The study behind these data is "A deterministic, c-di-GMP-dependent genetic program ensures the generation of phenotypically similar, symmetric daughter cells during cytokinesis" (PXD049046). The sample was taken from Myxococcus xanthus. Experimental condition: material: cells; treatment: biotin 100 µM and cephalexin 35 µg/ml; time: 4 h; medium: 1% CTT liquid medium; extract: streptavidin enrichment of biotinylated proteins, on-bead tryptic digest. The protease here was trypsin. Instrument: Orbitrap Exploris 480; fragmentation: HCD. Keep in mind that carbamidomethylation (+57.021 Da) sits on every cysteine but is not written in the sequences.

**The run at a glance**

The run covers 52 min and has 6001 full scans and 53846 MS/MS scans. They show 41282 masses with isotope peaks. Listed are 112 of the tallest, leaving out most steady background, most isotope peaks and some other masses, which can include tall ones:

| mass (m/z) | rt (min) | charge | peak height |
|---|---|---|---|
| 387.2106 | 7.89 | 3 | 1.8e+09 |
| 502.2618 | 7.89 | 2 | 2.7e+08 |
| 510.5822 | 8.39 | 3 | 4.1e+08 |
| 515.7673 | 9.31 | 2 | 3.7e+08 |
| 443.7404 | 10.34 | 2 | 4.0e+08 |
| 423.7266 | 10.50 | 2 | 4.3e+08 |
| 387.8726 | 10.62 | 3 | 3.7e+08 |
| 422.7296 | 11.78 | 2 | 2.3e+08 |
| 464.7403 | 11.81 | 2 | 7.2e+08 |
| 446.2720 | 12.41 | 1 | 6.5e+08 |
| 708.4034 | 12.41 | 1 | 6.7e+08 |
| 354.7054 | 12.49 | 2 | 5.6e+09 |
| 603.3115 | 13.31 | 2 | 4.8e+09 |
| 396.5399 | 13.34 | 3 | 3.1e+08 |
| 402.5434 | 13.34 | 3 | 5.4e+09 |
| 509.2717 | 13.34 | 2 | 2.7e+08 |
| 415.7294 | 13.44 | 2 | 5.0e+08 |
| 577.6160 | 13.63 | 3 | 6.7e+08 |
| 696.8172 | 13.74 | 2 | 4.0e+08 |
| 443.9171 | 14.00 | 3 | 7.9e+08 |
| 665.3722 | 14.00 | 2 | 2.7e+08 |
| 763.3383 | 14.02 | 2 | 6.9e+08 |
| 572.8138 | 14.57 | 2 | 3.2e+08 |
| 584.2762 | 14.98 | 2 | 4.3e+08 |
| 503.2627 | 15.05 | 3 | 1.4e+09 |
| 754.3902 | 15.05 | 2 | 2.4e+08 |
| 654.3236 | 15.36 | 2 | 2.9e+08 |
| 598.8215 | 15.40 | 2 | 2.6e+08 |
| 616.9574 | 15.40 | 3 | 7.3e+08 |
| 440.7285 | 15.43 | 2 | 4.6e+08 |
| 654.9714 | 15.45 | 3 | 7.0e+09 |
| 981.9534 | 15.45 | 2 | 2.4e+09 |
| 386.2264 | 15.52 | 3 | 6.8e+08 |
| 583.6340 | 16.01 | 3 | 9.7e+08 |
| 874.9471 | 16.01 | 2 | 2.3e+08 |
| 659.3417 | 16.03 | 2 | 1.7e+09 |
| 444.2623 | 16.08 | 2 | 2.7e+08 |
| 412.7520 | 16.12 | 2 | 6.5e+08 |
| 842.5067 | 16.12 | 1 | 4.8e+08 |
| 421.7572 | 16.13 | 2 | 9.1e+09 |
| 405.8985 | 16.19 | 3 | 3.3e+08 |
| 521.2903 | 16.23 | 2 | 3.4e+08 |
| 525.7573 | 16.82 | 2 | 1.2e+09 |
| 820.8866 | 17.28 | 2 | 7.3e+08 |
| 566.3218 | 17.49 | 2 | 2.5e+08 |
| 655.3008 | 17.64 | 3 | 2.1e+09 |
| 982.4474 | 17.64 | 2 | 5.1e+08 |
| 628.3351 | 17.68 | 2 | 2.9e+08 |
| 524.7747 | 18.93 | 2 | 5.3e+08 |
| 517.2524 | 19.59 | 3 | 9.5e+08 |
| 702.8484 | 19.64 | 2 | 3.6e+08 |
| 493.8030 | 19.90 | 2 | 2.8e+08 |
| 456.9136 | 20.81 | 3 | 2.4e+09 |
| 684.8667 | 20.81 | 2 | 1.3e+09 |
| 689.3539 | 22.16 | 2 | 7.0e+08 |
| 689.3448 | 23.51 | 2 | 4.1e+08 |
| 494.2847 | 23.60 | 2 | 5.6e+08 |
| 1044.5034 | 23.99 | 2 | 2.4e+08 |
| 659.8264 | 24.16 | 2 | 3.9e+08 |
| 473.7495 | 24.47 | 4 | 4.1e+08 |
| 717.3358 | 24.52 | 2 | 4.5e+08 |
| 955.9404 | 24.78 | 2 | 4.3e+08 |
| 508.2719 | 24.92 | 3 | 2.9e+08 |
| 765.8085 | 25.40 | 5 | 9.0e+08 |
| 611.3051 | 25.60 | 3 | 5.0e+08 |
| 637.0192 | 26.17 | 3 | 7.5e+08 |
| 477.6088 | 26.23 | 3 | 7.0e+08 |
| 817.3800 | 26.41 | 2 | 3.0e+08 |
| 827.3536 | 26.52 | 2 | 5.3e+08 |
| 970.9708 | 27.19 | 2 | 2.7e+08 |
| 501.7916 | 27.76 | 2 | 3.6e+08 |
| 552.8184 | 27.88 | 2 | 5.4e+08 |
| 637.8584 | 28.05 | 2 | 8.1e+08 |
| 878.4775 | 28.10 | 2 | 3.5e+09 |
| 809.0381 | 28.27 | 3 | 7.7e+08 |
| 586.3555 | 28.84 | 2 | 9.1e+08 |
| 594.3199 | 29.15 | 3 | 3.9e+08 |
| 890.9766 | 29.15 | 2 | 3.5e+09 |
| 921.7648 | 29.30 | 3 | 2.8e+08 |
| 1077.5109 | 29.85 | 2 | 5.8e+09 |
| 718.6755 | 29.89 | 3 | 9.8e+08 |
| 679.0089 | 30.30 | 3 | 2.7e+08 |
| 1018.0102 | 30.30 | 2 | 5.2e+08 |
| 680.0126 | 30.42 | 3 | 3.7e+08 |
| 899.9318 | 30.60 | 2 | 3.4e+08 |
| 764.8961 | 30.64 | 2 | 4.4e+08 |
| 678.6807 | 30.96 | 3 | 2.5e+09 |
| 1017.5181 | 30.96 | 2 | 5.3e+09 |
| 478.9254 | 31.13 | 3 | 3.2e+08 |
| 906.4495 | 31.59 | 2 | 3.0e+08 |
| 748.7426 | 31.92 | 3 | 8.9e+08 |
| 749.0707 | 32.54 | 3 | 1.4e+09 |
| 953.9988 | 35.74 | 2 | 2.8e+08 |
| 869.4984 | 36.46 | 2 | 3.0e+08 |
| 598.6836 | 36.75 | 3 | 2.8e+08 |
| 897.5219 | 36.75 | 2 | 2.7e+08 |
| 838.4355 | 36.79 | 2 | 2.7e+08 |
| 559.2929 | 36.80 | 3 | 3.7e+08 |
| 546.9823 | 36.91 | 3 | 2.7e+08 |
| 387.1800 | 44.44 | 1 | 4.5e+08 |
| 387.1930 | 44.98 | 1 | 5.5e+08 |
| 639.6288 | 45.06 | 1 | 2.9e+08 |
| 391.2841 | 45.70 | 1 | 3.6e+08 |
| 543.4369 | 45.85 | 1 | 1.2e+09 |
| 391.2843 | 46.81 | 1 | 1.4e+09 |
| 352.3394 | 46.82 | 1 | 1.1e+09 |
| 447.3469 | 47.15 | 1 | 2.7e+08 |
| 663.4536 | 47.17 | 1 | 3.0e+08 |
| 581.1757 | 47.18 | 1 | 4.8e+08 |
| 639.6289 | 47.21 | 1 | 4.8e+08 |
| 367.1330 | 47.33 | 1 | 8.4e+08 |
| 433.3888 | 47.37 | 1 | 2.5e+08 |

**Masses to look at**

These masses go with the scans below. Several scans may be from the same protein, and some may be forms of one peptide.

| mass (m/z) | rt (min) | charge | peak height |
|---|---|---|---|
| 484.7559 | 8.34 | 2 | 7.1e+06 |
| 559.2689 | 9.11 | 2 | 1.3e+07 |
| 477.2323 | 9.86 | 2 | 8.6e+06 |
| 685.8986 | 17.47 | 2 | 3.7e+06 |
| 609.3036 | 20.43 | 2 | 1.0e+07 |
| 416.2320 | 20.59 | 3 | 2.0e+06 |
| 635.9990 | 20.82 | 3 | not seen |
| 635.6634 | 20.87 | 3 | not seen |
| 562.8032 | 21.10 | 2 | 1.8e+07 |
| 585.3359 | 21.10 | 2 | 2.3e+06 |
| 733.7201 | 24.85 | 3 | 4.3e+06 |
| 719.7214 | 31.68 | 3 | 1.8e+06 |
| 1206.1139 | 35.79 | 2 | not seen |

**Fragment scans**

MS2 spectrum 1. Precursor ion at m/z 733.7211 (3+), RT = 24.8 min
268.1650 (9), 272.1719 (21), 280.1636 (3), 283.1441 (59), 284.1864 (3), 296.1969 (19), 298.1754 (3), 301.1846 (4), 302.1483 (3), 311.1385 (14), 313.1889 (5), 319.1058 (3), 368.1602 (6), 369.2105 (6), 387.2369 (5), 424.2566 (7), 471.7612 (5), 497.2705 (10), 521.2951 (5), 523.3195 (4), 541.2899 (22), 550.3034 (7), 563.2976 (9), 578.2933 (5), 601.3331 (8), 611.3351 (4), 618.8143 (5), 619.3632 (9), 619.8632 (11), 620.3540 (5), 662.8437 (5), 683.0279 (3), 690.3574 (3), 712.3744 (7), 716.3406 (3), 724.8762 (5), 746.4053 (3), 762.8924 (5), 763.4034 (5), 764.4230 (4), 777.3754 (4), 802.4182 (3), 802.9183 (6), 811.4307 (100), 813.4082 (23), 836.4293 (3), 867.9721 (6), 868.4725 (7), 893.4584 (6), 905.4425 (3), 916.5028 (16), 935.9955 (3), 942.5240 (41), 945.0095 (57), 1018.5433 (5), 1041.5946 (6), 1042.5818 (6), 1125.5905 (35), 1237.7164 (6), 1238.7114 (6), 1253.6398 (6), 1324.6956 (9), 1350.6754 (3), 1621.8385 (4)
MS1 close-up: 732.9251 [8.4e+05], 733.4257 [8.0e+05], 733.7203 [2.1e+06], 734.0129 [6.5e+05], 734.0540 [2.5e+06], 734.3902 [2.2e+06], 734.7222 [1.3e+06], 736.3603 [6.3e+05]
Suggested sequence: YFGPLPTVAQPSKPDISEPR
Confidence: 99%
From: Peptidase, M16 (Pitrilysin) family (MXAN_1623, Q1DBU8)
Assigned peaks:
ion	m/z
int. GPL	268.17
y2	272.17
int. PTV-H2O	280.16
a2	283.14
int. PTV	298.18
int. FGP	302.15
b2	311.14
int. PSK	313.19
b3	368.16
int. PTVA	369.21
int. PTVAQ	497.27
a5	550.30
y10^2	563.30
b5	578.29
y5	601.33
y17^3	611.34
y11-NH3^2	618.81
y12^2	662.84
y13^2	712.37
y15-H2O^2	802.42
y15-NH3^2	802.92
y15^2	811.43
y7	813.41
y16^2	867.97
y16^2 iso1	868.47
y17^2	916.50
y18-H2O^2	936.00
y18^2	945.01
y19^2	1018.54
y10	1125.59
y11	1253.64
y12	1324.70
y15	1621.84
Probable co-eluting peptide: AGVPVVPVALQGTEK, charge 2, m/z 732.92; its peaks: b5 424.26, b6 523.32, y7 746.41, y9 942.52, y10 1041.59, y12 1237.72

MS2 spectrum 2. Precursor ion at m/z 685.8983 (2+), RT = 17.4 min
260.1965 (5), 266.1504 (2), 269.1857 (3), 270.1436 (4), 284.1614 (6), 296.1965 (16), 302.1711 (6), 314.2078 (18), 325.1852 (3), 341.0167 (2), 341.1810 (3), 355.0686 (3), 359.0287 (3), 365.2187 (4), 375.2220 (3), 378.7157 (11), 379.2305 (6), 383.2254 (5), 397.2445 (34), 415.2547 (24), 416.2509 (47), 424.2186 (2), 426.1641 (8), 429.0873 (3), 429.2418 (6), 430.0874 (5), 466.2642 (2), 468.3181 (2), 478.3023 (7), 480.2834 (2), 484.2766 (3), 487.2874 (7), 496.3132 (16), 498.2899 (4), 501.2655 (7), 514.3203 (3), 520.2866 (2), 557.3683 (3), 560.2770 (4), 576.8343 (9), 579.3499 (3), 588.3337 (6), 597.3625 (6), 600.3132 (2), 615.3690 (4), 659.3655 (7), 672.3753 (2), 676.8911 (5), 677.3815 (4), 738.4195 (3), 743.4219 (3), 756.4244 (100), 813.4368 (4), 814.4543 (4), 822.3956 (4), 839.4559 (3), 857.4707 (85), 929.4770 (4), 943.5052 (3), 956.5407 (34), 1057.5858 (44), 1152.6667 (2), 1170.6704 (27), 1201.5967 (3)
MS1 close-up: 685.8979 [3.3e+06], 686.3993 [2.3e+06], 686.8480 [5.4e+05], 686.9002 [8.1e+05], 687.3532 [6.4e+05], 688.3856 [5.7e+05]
Suggested sequence: TVLTVTPATAPATK
Confidence: 99%
From: Peptidase, M16 (Pitrilysin) family (MXAN_1623, Q1DBU8)
Assigned peaks:
ion	m/z
int. TPA	270.14
b3-H2O	296.20
y3-NH3	302.17
b3	314.21
int. PATA	341.18
y8^2	378.72
b4-H2O	397.24
b4	415.25
y4	416.25
y9^2	429.24
y5	487.29
b5-H2O	496.31
b5	514.32
y11-H2O^2	520.29
y12-H2O^2	576.83
y6	588.33
b6-H2O	597.36
b6	615.37
y7	659.37
precursor-H2O^2	676.89
precursor-NH3^2	677.38
y8-H2O	738.42
y8	756.42
y9-H2O	839.46
y9	857.47
y10	956.54
y11	1057.59
y12-H2O	1152.67
y12	1170.67

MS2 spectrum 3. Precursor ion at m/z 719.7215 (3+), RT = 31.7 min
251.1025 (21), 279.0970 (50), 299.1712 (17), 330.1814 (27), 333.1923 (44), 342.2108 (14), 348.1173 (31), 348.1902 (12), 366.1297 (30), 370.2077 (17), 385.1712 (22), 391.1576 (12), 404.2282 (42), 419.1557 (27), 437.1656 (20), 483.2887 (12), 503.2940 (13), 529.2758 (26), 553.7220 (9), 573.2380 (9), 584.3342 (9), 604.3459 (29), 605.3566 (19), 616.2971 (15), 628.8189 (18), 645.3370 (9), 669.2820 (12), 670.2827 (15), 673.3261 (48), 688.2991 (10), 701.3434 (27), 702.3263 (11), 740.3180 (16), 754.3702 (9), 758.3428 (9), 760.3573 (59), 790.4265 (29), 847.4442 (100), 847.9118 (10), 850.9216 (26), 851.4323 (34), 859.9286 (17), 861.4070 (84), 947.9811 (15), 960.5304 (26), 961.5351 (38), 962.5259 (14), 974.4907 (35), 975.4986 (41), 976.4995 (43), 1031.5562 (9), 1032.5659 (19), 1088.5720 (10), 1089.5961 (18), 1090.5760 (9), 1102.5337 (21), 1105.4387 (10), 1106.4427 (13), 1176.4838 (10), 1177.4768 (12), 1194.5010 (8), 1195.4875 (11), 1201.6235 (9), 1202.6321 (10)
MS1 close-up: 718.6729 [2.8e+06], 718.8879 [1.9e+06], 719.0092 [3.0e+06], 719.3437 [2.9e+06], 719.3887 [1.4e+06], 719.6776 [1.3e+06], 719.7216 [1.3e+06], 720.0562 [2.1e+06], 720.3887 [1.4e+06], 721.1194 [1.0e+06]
Suggested sequence: GVAAALTGTTLVQLTSGSPADAR
Confidence: 99%
From: NADP oxidoreductase, coenzyme F420-dependent (MXAN_2154, Q1DAE6)
Assigned peaks:
ion	m/z
b4	299.17
a5	342.21
b5	370.21
b6	483.29
y5	529.28
b7	584.33
y6	616.30
y7	673.33
y8	760.36
y9	861.41
y10	974.49
y10 iso1	975.50
y10 iso2	976.50
y11	1102.53
y12	1201.62
y12 iso1	1202.63
Probable co-eluting peptide: YDSAPATDGSGTALGWTVAWK, charge 3, m/z 718.68; its peaks: b2 279.10, y2 333.19, b3 366.13, y3 404.23, b4 437.17, y4 503.29, y5 604.35, y6 790.43, y7 847.44, y8 960.53

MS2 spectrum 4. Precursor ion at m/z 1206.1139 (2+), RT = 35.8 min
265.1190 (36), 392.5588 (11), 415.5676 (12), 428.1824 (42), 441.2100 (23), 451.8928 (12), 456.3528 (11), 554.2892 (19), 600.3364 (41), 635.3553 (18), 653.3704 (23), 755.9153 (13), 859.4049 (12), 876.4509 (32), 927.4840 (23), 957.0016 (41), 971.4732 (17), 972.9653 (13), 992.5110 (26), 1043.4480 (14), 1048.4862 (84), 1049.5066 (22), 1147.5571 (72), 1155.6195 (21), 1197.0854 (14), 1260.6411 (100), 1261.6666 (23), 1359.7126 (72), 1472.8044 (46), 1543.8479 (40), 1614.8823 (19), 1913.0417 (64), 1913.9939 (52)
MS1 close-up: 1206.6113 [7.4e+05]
Suggested sequence: TYYAPSNAALVIVGDFEPEQVK
Confidence: 99%
From: Peptidase, M16 (Pitrilysin) family (MXAN_1623, Q1DBU8)
Assigned peaks:
ion	m/z
b2	265.12
b3	428.18
int. PSNAA	441.21
y5	600.34
y7-NH3	859.40
y7	876.45
y18^2	957.00
y19^2	992.51
y9	1048.49
y10	1147.56
precursor-H2O^2	1197.09
y11	1260.64
y12	1359.71
y13	1472.80
y14	1543.85
y15	1614.88

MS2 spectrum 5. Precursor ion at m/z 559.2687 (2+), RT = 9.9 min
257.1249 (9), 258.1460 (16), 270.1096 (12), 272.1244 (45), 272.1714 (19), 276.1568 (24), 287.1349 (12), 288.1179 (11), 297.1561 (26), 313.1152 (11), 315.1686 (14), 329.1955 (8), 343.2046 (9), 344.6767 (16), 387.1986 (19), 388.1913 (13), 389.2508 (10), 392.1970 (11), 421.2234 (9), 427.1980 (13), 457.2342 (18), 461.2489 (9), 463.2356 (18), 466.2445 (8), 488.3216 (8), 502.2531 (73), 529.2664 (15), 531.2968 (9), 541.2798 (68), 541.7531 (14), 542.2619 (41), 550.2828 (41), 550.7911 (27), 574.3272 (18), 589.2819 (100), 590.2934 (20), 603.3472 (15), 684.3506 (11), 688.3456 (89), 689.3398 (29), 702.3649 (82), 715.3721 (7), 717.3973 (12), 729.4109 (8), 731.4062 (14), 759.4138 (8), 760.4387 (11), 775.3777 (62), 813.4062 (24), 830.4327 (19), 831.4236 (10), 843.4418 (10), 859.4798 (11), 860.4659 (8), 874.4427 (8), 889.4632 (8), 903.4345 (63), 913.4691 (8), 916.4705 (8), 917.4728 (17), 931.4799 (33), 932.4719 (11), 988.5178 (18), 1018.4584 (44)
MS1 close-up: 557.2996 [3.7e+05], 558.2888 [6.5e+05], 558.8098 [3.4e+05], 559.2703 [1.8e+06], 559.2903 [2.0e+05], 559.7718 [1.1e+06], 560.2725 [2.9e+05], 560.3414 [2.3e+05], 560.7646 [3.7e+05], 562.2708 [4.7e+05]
Suggested sequence: unidentified
Seems to contain ions of: VDGASPQANMK, charge 2, m/z 559.27; its peaks: b3 272.12, y3 392.20, y4 463.24, y6 688.35, y7 775.38, y9 903.43, y10 1018.46

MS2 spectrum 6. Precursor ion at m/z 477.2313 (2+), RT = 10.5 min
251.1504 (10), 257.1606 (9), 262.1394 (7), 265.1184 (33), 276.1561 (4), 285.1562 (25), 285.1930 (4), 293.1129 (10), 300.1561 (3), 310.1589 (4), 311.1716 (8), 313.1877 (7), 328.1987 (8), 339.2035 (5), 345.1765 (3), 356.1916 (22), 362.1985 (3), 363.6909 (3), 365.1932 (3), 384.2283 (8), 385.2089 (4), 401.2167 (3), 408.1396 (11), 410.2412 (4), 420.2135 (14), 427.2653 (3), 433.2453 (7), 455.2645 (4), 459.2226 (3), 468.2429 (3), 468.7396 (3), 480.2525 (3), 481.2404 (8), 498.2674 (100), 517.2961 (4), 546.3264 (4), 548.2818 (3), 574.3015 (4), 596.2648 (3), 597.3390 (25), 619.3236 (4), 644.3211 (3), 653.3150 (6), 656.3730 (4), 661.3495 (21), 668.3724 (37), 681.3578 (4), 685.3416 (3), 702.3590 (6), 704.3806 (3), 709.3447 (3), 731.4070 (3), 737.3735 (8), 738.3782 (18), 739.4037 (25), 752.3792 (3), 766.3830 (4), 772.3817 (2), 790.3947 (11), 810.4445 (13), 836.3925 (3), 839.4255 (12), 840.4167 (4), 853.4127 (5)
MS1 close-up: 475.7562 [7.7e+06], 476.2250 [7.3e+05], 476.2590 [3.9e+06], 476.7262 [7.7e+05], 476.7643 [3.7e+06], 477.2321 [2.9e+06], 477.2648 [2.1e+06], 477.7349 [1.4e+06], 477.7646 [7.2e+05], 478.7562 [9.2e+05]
Suggested sequence: NSVYVDEK
Confidence: 75%
From: NADP oxidoreductase, coenzyme F420-dependent (MXAN_2154, Q1DAE6), if the peptide is right
Assigned peaks:
ion	m/z
y2	276.16
y7^2	420.21
y5	653.32
y6	752.38
y7	839.43
Probable co-eluting peptide: AAAAAVPPER, charge 2, m/z 476.76; its peaks: b4 285.16, b5 356.19, y3 401.22, b6 455.26, y4 498.27, y5 597.34, y6 668.37, y8 810.44

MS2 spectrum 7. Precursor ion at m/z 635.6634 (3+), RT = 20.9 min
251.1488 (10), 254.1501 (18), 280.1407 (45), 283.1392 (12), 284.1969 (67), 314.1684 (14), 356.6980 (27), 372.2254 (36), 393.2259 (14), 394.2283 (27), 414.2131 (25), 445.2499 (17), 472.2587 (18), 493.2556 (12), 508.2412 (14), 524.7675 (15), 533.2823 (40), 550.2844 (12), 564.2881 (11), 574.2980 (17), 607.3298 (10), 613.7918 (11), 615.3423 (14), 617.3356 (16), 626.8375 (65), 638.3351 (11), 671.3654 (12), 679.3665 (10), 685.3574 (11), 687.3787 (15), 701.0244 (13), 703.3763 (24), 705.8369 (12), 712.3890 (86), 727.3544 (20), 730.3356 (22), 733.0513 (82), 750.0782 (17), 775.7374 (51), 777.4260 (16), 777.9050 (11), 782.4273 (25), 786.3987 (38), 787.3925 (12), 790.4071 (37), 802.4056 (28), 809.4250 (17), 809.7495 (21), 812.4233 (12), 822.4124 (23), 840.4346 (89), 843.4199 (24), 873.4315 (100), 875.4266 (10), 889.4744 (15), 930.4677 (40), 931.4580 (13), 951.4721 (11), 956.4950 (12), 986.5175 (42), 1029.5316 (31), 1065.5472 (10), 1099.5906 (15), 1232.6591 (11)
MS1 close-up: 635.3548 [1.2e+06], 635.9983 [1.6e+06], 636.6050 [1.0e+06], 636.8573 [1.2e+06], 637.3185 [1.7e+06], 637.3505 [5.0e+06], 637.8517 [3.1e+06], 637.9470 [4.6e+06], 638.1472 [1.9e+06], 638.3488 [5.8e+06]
Suggested sequence: LYHPDTLPQGAPPELEK
Confidence: 90%
From: Molecular chaperone DnaJ (BHS09_05680, A0AAE6FWC8)
Assigned peaks:
ion	m/z
y6^2	356.70
b3	414.21
b4-H2O	493.26
b9-NH3^2	524.77
b9^2	533.28
y5	615.34
b13-H2O^2	685.36
y6	712.39
b6	727.35
b7-H2O	822.41
b7	840.43
y9-NH3	951.47
b9	1065.55

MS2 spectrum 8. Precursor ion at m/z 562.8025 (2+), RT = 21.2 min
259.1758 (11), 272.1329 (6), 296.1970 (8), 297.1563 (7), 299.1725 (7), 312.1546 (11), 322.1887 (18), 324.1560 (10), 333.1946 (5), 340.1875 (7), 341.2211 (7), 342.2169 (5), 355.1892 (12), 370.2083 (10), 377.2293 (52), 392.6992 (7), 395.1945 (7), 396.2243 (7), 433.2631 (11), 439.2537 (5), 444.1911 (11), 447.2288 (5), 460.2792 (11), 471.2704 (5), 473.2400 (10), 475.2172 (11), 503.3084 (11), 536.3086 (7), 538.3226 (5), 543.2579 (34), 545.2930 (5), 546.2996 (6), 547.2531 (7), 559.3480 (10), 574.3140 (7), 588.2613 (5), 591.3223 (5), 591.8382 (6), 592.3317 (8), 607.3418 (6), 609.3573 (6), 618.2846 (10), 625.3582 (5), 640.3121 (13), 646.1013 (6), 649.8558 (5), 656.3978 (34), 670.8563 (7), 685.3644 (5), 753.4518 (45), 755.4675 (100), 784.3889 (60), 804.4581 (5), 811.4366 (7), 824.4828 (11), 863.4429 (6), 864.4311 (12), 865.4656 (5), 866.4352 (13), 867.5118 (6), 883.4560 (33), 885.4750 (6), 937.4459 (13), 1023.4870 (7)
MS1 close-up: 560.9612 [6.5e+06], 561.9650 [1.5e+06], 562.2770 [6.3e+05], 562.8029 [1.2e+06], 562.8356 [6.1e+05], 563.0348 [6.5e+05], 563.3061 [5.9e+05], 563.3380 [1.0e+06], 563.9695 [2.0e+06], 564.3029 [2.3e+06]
Suggested sequence: LQVPVDYYK
Confidence: 95%
From: Peptidase, M16 (Pitrilysin) family (MXAN_1623, Q1DBU8)
Assigned peaks:
ion	m/z
b3	341.22
y6^2	392.70
y3	473.24
y4	588.26
y6	784.39
y7-NH3	866.44
y7	883.46
Probable co-eluting peptide: AGLQPVVLEAK, charge 2, m/z 562.83; its peaks: b4 370.21, y4 460.28, y5 559.35, y7 755.47

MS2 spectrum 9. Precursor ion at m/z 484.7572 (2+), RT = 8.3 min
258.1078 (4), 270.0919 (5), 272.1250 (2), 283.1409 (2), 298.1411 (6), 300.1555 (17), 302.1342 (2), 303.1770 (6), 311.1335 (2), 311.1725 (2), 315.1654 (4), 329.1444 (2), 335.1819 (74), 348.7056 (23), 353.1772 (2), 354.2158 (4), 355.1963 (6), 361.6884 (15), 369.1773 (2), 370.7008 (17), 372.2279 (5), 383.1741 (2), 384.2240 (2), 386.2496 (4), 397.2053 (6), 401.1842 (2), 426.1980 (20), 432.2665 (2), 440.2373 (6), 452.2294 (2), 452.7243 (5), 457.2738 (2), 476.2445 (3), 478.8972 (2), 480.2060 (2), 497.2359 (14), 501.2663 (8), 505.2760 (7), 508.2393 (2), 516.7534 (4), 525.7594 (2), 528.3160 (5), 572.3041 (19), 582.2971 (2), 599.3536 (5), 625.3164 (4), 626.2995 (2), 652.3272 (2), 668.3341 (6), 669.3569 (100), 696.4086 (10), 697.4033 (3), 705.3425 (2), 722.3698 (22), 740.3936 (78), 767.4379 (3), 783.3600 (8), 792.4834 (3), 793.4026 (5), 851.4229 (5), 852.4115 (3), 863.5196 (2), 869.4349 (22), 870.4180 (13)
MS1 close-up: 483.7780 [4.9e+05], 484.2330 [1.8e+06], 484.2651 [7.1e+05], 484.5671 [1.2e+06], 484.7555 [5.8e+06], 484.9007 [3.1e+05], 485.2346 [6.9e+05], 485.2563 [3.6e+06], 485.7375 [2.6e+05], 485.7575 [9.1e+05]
Suggested sequence: VEAPAEQPK
Confidence: 99%
From: Peptidase, M16 (Pitrilysin) family (MXAN_1623, Q1DBU8)
Assigned peaks:
ion	m/z
int. EQ	258.11
int. EAP	298.14
b3	300.16
int. AEQ-H2O	311.13
int. AEQ	329.14
y6^2	335.18
y3-H2O	354.22
y3-NH3	355.20
int. EAPA	369.18
y7^2	370.70
y3	372.23
b4	397.21
int. PAEQ	426.20
precursor-NH3^2	476.24
y4	501.27
y5	572.30
y6-NH3	652.33
y6	669.36
y7	740.39
y8-H2O	851.42
y8-NH3	852.41
y8	869.43
Probable co-eluting peptide: VSDYGTATR, charge 2, m/z 485.23; its peaks: b3 302.13, y5 505.28, y6 668.33, y7 783.36

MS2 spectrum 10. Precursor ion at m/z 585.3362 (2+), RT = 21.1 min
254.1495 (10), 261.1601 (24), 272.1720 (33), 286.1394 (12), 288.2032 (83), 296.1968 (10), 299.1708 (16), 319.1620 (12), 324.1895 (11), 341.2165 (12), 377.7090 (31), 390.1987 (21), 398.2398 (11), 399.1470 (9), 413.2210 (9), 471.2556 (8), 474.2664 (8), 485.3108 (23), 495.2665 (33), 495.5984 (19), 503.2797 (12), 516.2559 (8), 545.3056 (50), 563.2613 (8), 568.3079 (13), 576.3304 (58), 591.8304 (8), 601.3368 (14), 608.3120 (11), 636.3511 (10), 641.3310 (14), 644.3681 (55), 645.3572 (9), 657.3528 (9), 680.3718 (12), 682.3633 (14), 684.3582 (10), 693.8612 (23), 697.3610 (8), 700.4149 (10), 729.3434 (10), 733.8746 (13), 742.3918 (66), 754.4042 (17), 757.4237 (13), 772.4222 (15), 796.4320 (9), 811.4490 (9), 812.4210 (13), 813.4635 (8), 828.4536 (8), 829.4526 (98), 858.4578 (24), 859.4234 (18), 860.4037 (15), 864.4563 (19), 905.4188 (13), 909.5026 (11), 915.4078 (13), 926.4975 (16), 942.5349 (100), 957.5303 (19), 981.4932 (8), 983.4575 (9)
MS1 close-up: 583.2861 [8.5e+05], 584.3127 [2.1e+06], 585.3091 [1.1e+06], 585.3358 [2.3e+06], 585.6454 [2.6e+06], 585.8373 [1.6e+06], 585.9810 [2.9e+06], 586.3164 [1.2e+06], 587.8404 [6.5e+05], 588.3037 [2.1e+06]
Suggested sequence: ADVALVNAGALR
Confidence: 45%
From: Bifunctional metallophosphatase/5'-nucleotidase (BHS09_26945, A0AAE6KUK4), if the peptide is right
Assigned peaks:
ion	m/z
b3	286.14
y2	288.20
precursor-H2O^2	576.33
y6	601.34
y7	700.41
b8	754.40
b10-H2O	864.46

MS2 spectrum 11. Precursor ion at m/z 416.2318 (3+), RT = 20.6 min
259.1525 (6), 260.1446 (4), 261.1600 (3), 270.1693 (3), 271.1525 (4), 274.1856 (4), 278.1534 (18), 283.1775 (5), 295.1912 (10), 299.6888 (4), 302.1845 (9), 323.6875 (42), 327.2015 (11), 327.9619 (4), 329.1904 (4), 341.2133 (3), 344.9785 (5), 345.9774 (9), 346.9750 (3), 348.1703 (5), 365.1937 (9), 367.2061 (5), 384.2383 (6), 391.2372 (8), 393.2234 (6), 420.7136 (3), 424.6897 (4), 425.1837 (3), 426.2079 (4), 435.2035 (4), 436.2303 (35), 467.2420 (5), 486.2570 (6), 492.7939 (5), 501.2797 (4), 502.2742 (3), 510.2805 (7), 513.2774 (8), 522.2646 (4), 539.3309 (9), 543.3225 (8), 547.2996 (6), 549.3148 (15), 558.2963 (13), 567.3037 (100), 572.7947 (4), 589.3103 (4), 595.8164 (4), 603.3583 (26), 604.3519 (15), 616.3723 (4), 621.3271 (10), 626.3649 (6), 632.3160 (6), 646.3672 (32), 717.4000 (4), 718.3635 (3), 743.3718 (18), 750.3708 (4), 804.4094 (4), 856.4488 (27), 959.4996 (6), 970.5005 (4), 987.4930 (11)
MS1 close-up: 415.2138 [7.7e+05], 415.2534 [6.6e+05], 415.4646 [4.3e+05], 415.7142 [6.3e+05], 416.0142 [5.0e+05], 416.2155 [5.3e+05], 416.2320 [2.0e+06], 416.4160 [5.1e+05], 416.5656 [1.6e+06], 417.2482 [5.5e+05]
Suggested sequence: INRLETELMK
Confidence: 99%
From: Peptidase, M16 (Pitrilysin) family (MXAN_1623, Q1DBU8)
Assigned peaks:
ion	m/z
y2-H2O	260.14
y2	278.15
b3-NH3	367.21
b3	384.24
y3	391.24
y8-H2O^2	501.28
y4-H2O	502.27
y8^2	510.28
int. NRLE	513.28
y9-H2O^2	558.30
y9^2	567.30
y5	621.33
b5	626.36
y6	750.37
b7	856.45

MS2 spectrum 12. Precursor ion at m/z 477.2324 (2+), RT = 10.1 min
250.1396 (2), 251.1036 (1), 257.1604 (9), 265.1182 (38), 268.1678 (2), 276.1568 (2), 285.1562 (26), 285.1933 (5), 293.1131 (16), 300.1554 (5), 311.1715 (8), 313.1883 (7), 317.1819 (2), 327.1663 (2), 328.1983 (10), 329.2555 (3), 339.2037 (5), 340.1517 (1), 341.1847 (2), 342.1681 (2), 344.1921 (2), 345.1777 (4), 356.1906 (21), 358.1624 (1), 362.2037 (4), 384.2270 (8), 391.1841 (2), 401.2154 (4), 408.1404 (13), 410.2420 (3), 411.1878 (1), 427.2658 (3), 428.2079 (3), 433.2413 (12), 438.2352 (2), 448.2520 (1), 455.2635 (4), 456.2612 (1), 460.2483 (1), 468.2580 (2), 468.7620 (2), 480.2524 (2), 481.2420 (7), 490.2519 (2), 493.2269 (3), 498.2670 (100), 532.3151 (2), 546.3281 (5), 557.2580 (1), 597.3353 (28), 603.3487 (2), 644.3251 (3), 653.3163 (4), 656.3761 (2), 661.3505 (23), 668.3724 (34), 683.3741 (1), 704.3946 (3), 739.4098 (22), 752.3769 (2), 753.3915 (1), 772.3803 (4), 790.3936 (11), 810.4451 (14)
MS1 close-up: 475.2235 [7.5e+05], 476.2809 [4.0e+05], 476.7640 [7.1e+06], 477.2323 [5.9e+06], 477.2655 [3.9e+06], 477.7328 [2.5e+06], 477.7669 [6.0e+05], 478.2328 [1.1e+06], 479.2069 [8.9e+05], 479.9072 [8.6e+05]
Suggested sequence: NSVYVDEK
Confidence: 90%
From: NADP oxidoreductase, coenzyme F420-dependent (MXAN_2154, Q1DAE6)
Assigned peaks:
ion	m/z
y2	276.16
y3	391.18
y4	490.25
y5	653.32
Probable co-eluting peptide: AAAAAVPPER, charge 2, m/z 476.76; its peaks: b4 285.16, y3 401.22, b6 455.26, y4 498.27, y5 597.34, y6 668.37, y7 739.41, y8 810.45

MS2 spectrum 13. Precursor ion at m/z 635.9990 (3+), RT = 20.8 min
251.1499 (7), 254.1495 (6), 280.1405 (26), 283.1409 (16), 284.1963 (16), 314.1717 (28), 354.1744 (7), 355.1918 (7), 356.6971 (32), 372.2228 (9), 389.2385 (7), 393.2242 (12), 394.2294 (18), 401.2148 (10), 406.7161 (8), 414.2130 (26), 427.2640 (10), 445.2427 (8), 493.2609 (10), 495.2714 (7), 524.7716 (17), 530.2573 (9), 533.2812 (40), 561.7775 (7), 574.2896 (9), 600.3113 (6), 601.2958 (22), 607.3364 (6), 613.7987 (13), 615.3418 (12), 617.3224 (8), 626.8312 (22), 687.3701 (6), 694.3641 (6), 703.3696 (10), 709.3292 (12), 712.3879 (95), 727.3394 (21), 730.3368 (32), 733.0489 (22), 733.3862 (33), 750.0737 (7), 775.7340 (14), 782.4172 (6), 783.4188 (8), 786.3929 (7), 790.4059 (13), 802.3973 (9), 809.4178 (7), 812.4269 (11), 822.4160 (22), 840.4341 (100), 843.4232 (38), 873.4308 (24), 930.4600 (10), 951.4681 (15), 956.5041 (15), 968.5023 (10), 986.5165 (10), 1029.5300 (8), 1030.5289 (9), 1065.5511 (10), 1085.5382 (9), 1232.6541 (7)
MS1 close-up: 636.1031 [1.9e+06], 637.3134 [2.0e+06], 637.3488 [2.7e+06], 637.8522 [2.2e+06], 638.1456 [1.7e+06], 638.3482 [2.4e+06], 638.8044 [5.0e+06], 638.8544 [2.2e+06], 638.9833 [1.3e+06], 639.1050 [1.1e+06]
Suggested sequence: LYHPDTLPQGAPPELEK at M+1
Confidence: 99%
From: Molecular chaperone DnaJ (BHS09_05680, A0AAE6FWC8)
Assigned peaks:
ion	m/z
int. PQG	283.14
int. PQGA	354.17
y6^2	356.70
y3	389.24
b3	414.21
b4-H2O	493.26
y10-NH3^2	524.77
b9^2	533.28
b10^2	561.78
y5	615.34
b13^2	694.36
b6-H2O	709.33
y6	712.39
b6	727.34
y7	783.42
a7	812.43
b7-H2O	822.42
b7	840.43
y9-NH3	951.47
y9	968.50
b9	1065.55

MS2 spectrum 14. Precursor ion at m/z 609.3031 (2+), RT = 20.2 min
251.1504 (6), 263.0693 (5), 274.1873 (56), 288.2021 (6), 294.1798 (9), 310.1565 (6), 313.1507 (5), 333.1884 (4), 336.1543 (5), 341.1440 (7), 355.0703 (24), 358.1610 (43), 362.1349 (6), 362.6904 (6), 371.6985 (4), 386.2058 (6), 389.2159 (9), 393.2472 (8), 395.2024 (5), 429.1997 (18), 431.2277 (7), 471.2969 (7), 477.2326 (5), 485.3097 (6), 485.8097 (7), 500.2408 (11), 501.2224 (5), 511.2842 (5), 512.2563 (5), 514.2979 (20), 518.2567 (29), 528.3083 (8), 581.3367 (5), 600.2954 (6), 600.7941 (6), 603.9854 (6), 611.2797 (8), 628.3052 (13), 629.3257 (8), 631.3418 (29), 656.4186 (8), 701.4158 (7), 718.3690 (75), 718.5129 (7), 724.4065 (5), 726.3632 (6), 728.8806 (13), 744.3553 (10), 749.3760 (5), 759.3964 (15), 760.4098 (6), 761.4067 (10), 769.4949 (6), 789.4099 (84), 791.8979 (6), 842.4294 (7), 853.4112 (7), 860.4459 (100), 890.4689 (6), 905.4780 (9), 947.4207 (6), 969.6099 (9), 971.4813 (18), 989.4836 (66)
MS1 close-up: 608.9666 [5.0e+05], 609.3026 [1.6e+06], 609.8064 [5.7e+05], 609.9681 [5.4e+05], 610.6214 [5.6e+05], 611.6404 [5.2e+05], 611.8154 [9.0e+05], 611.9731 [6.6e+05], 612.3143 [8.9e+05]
Suggested sequence: DLEAASLEDVR
Confidence: 99%
From: Peptidase, M16 (Pitrilysin) family (MXAN_1623, Q1DBU8)
Assigned peaks:
ion	m/z
y2	274.19
b3	358.16
y7-H2O^2	386.21
y3	389.22
y7^2	395.20
b4	429.20
b5	500.24
y4-NH3	501.22
y4	518.26
precursor-H2O^2	600.30
precursor-NH3^2	600.79
y5	631.34
y6	718.37
y7	789.41
y8-H2O	842.43
y8	860.45
y9-H2O	971.48
y9	989.48

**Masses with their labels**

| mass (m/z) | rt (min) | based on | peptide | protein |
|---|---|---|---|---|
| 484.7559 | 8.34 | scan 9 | VEAPAEQPK | Peptidase, M16 (Pitrilysin) family (Q1DBU8) |
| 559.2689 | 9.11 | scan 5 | unlabelled | - |
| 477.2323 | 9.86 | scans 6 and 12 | NSVYVDEK | NADP oxidoreductase, coenzyme F420-dependent (Q1DAE6) |
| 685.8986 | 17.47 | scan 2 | TVLTVTPATAPATK | Peptidase, M16 (Pitrilysin) family (Q1DBU8) |
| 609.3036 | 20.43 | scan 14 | DLEAASLEDVR | Peptidase, M16 (Pitrilysin) family (Q1DBU8) |
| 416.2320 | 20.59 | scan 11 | INRLETELMK | Peptidase, M16 (Pitrilysin) family (Q1DBU8) |
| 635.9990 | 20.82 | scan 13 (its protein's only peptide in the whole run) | LYHPDTLPQGAPPELEK at M+1 | Molecular chaperone DnaJ (A0AAE6FWC8) (rests on one peptide) |
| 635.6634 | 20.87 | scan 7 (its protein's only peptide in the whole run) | LYHPDTLPQGAPPELEK | Molecular chaperone DnaJ (A0AAE6FWC8) (rests on one peptide) |
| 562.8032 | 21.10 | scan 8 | LQVPVDYYK | Peptidase, M16 (Pitrilysin) family (Q1DBU8) |
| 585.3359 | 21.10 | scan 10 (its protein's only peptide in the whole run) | ADVALVNAGALR (only a guess) | Bifunctional metallophosphatase/5'-nucleotidase (A0AAE6KUK4), if the peptide is right (rests on one peptide) |
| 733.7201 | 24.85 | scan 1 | YFGPLPTVAQPSKPDISEPR | Peptidase, M16 (Pitrilysin) family (Q1DBU8) |
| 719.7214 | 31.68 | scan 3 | GVAAALTGTTLVQLTSGSPADAR | NADP oxidoreductase, coenzyme F420-dependent (Q1DAE6) |
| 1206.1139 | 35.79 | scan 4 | TYYAPSNAALVIVGDFEPEQVK | Peptidase, M16 (Pitrilysin) family (Q1DBU8) |

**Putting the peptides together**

- Scans 1, 2, 4, 8, 9, 11 and 14: 7 peptides of Peptidase, M16 (Pitrilysin) family (MXAN_1623, Q1DBU8). These scans cover residues 36-53, 211-221, 226-247, 253-272, 432-441 and 461-474 of its 478 residues.
- Scans 3 and 12: 2 peptides of NADP oxidoreductase, coenzyme F420-dependent (MXAN_2154, Q1DAE6). These scans cover residues 85-107 and 161-168 of its 295 residues. Scan 6 may belong here too.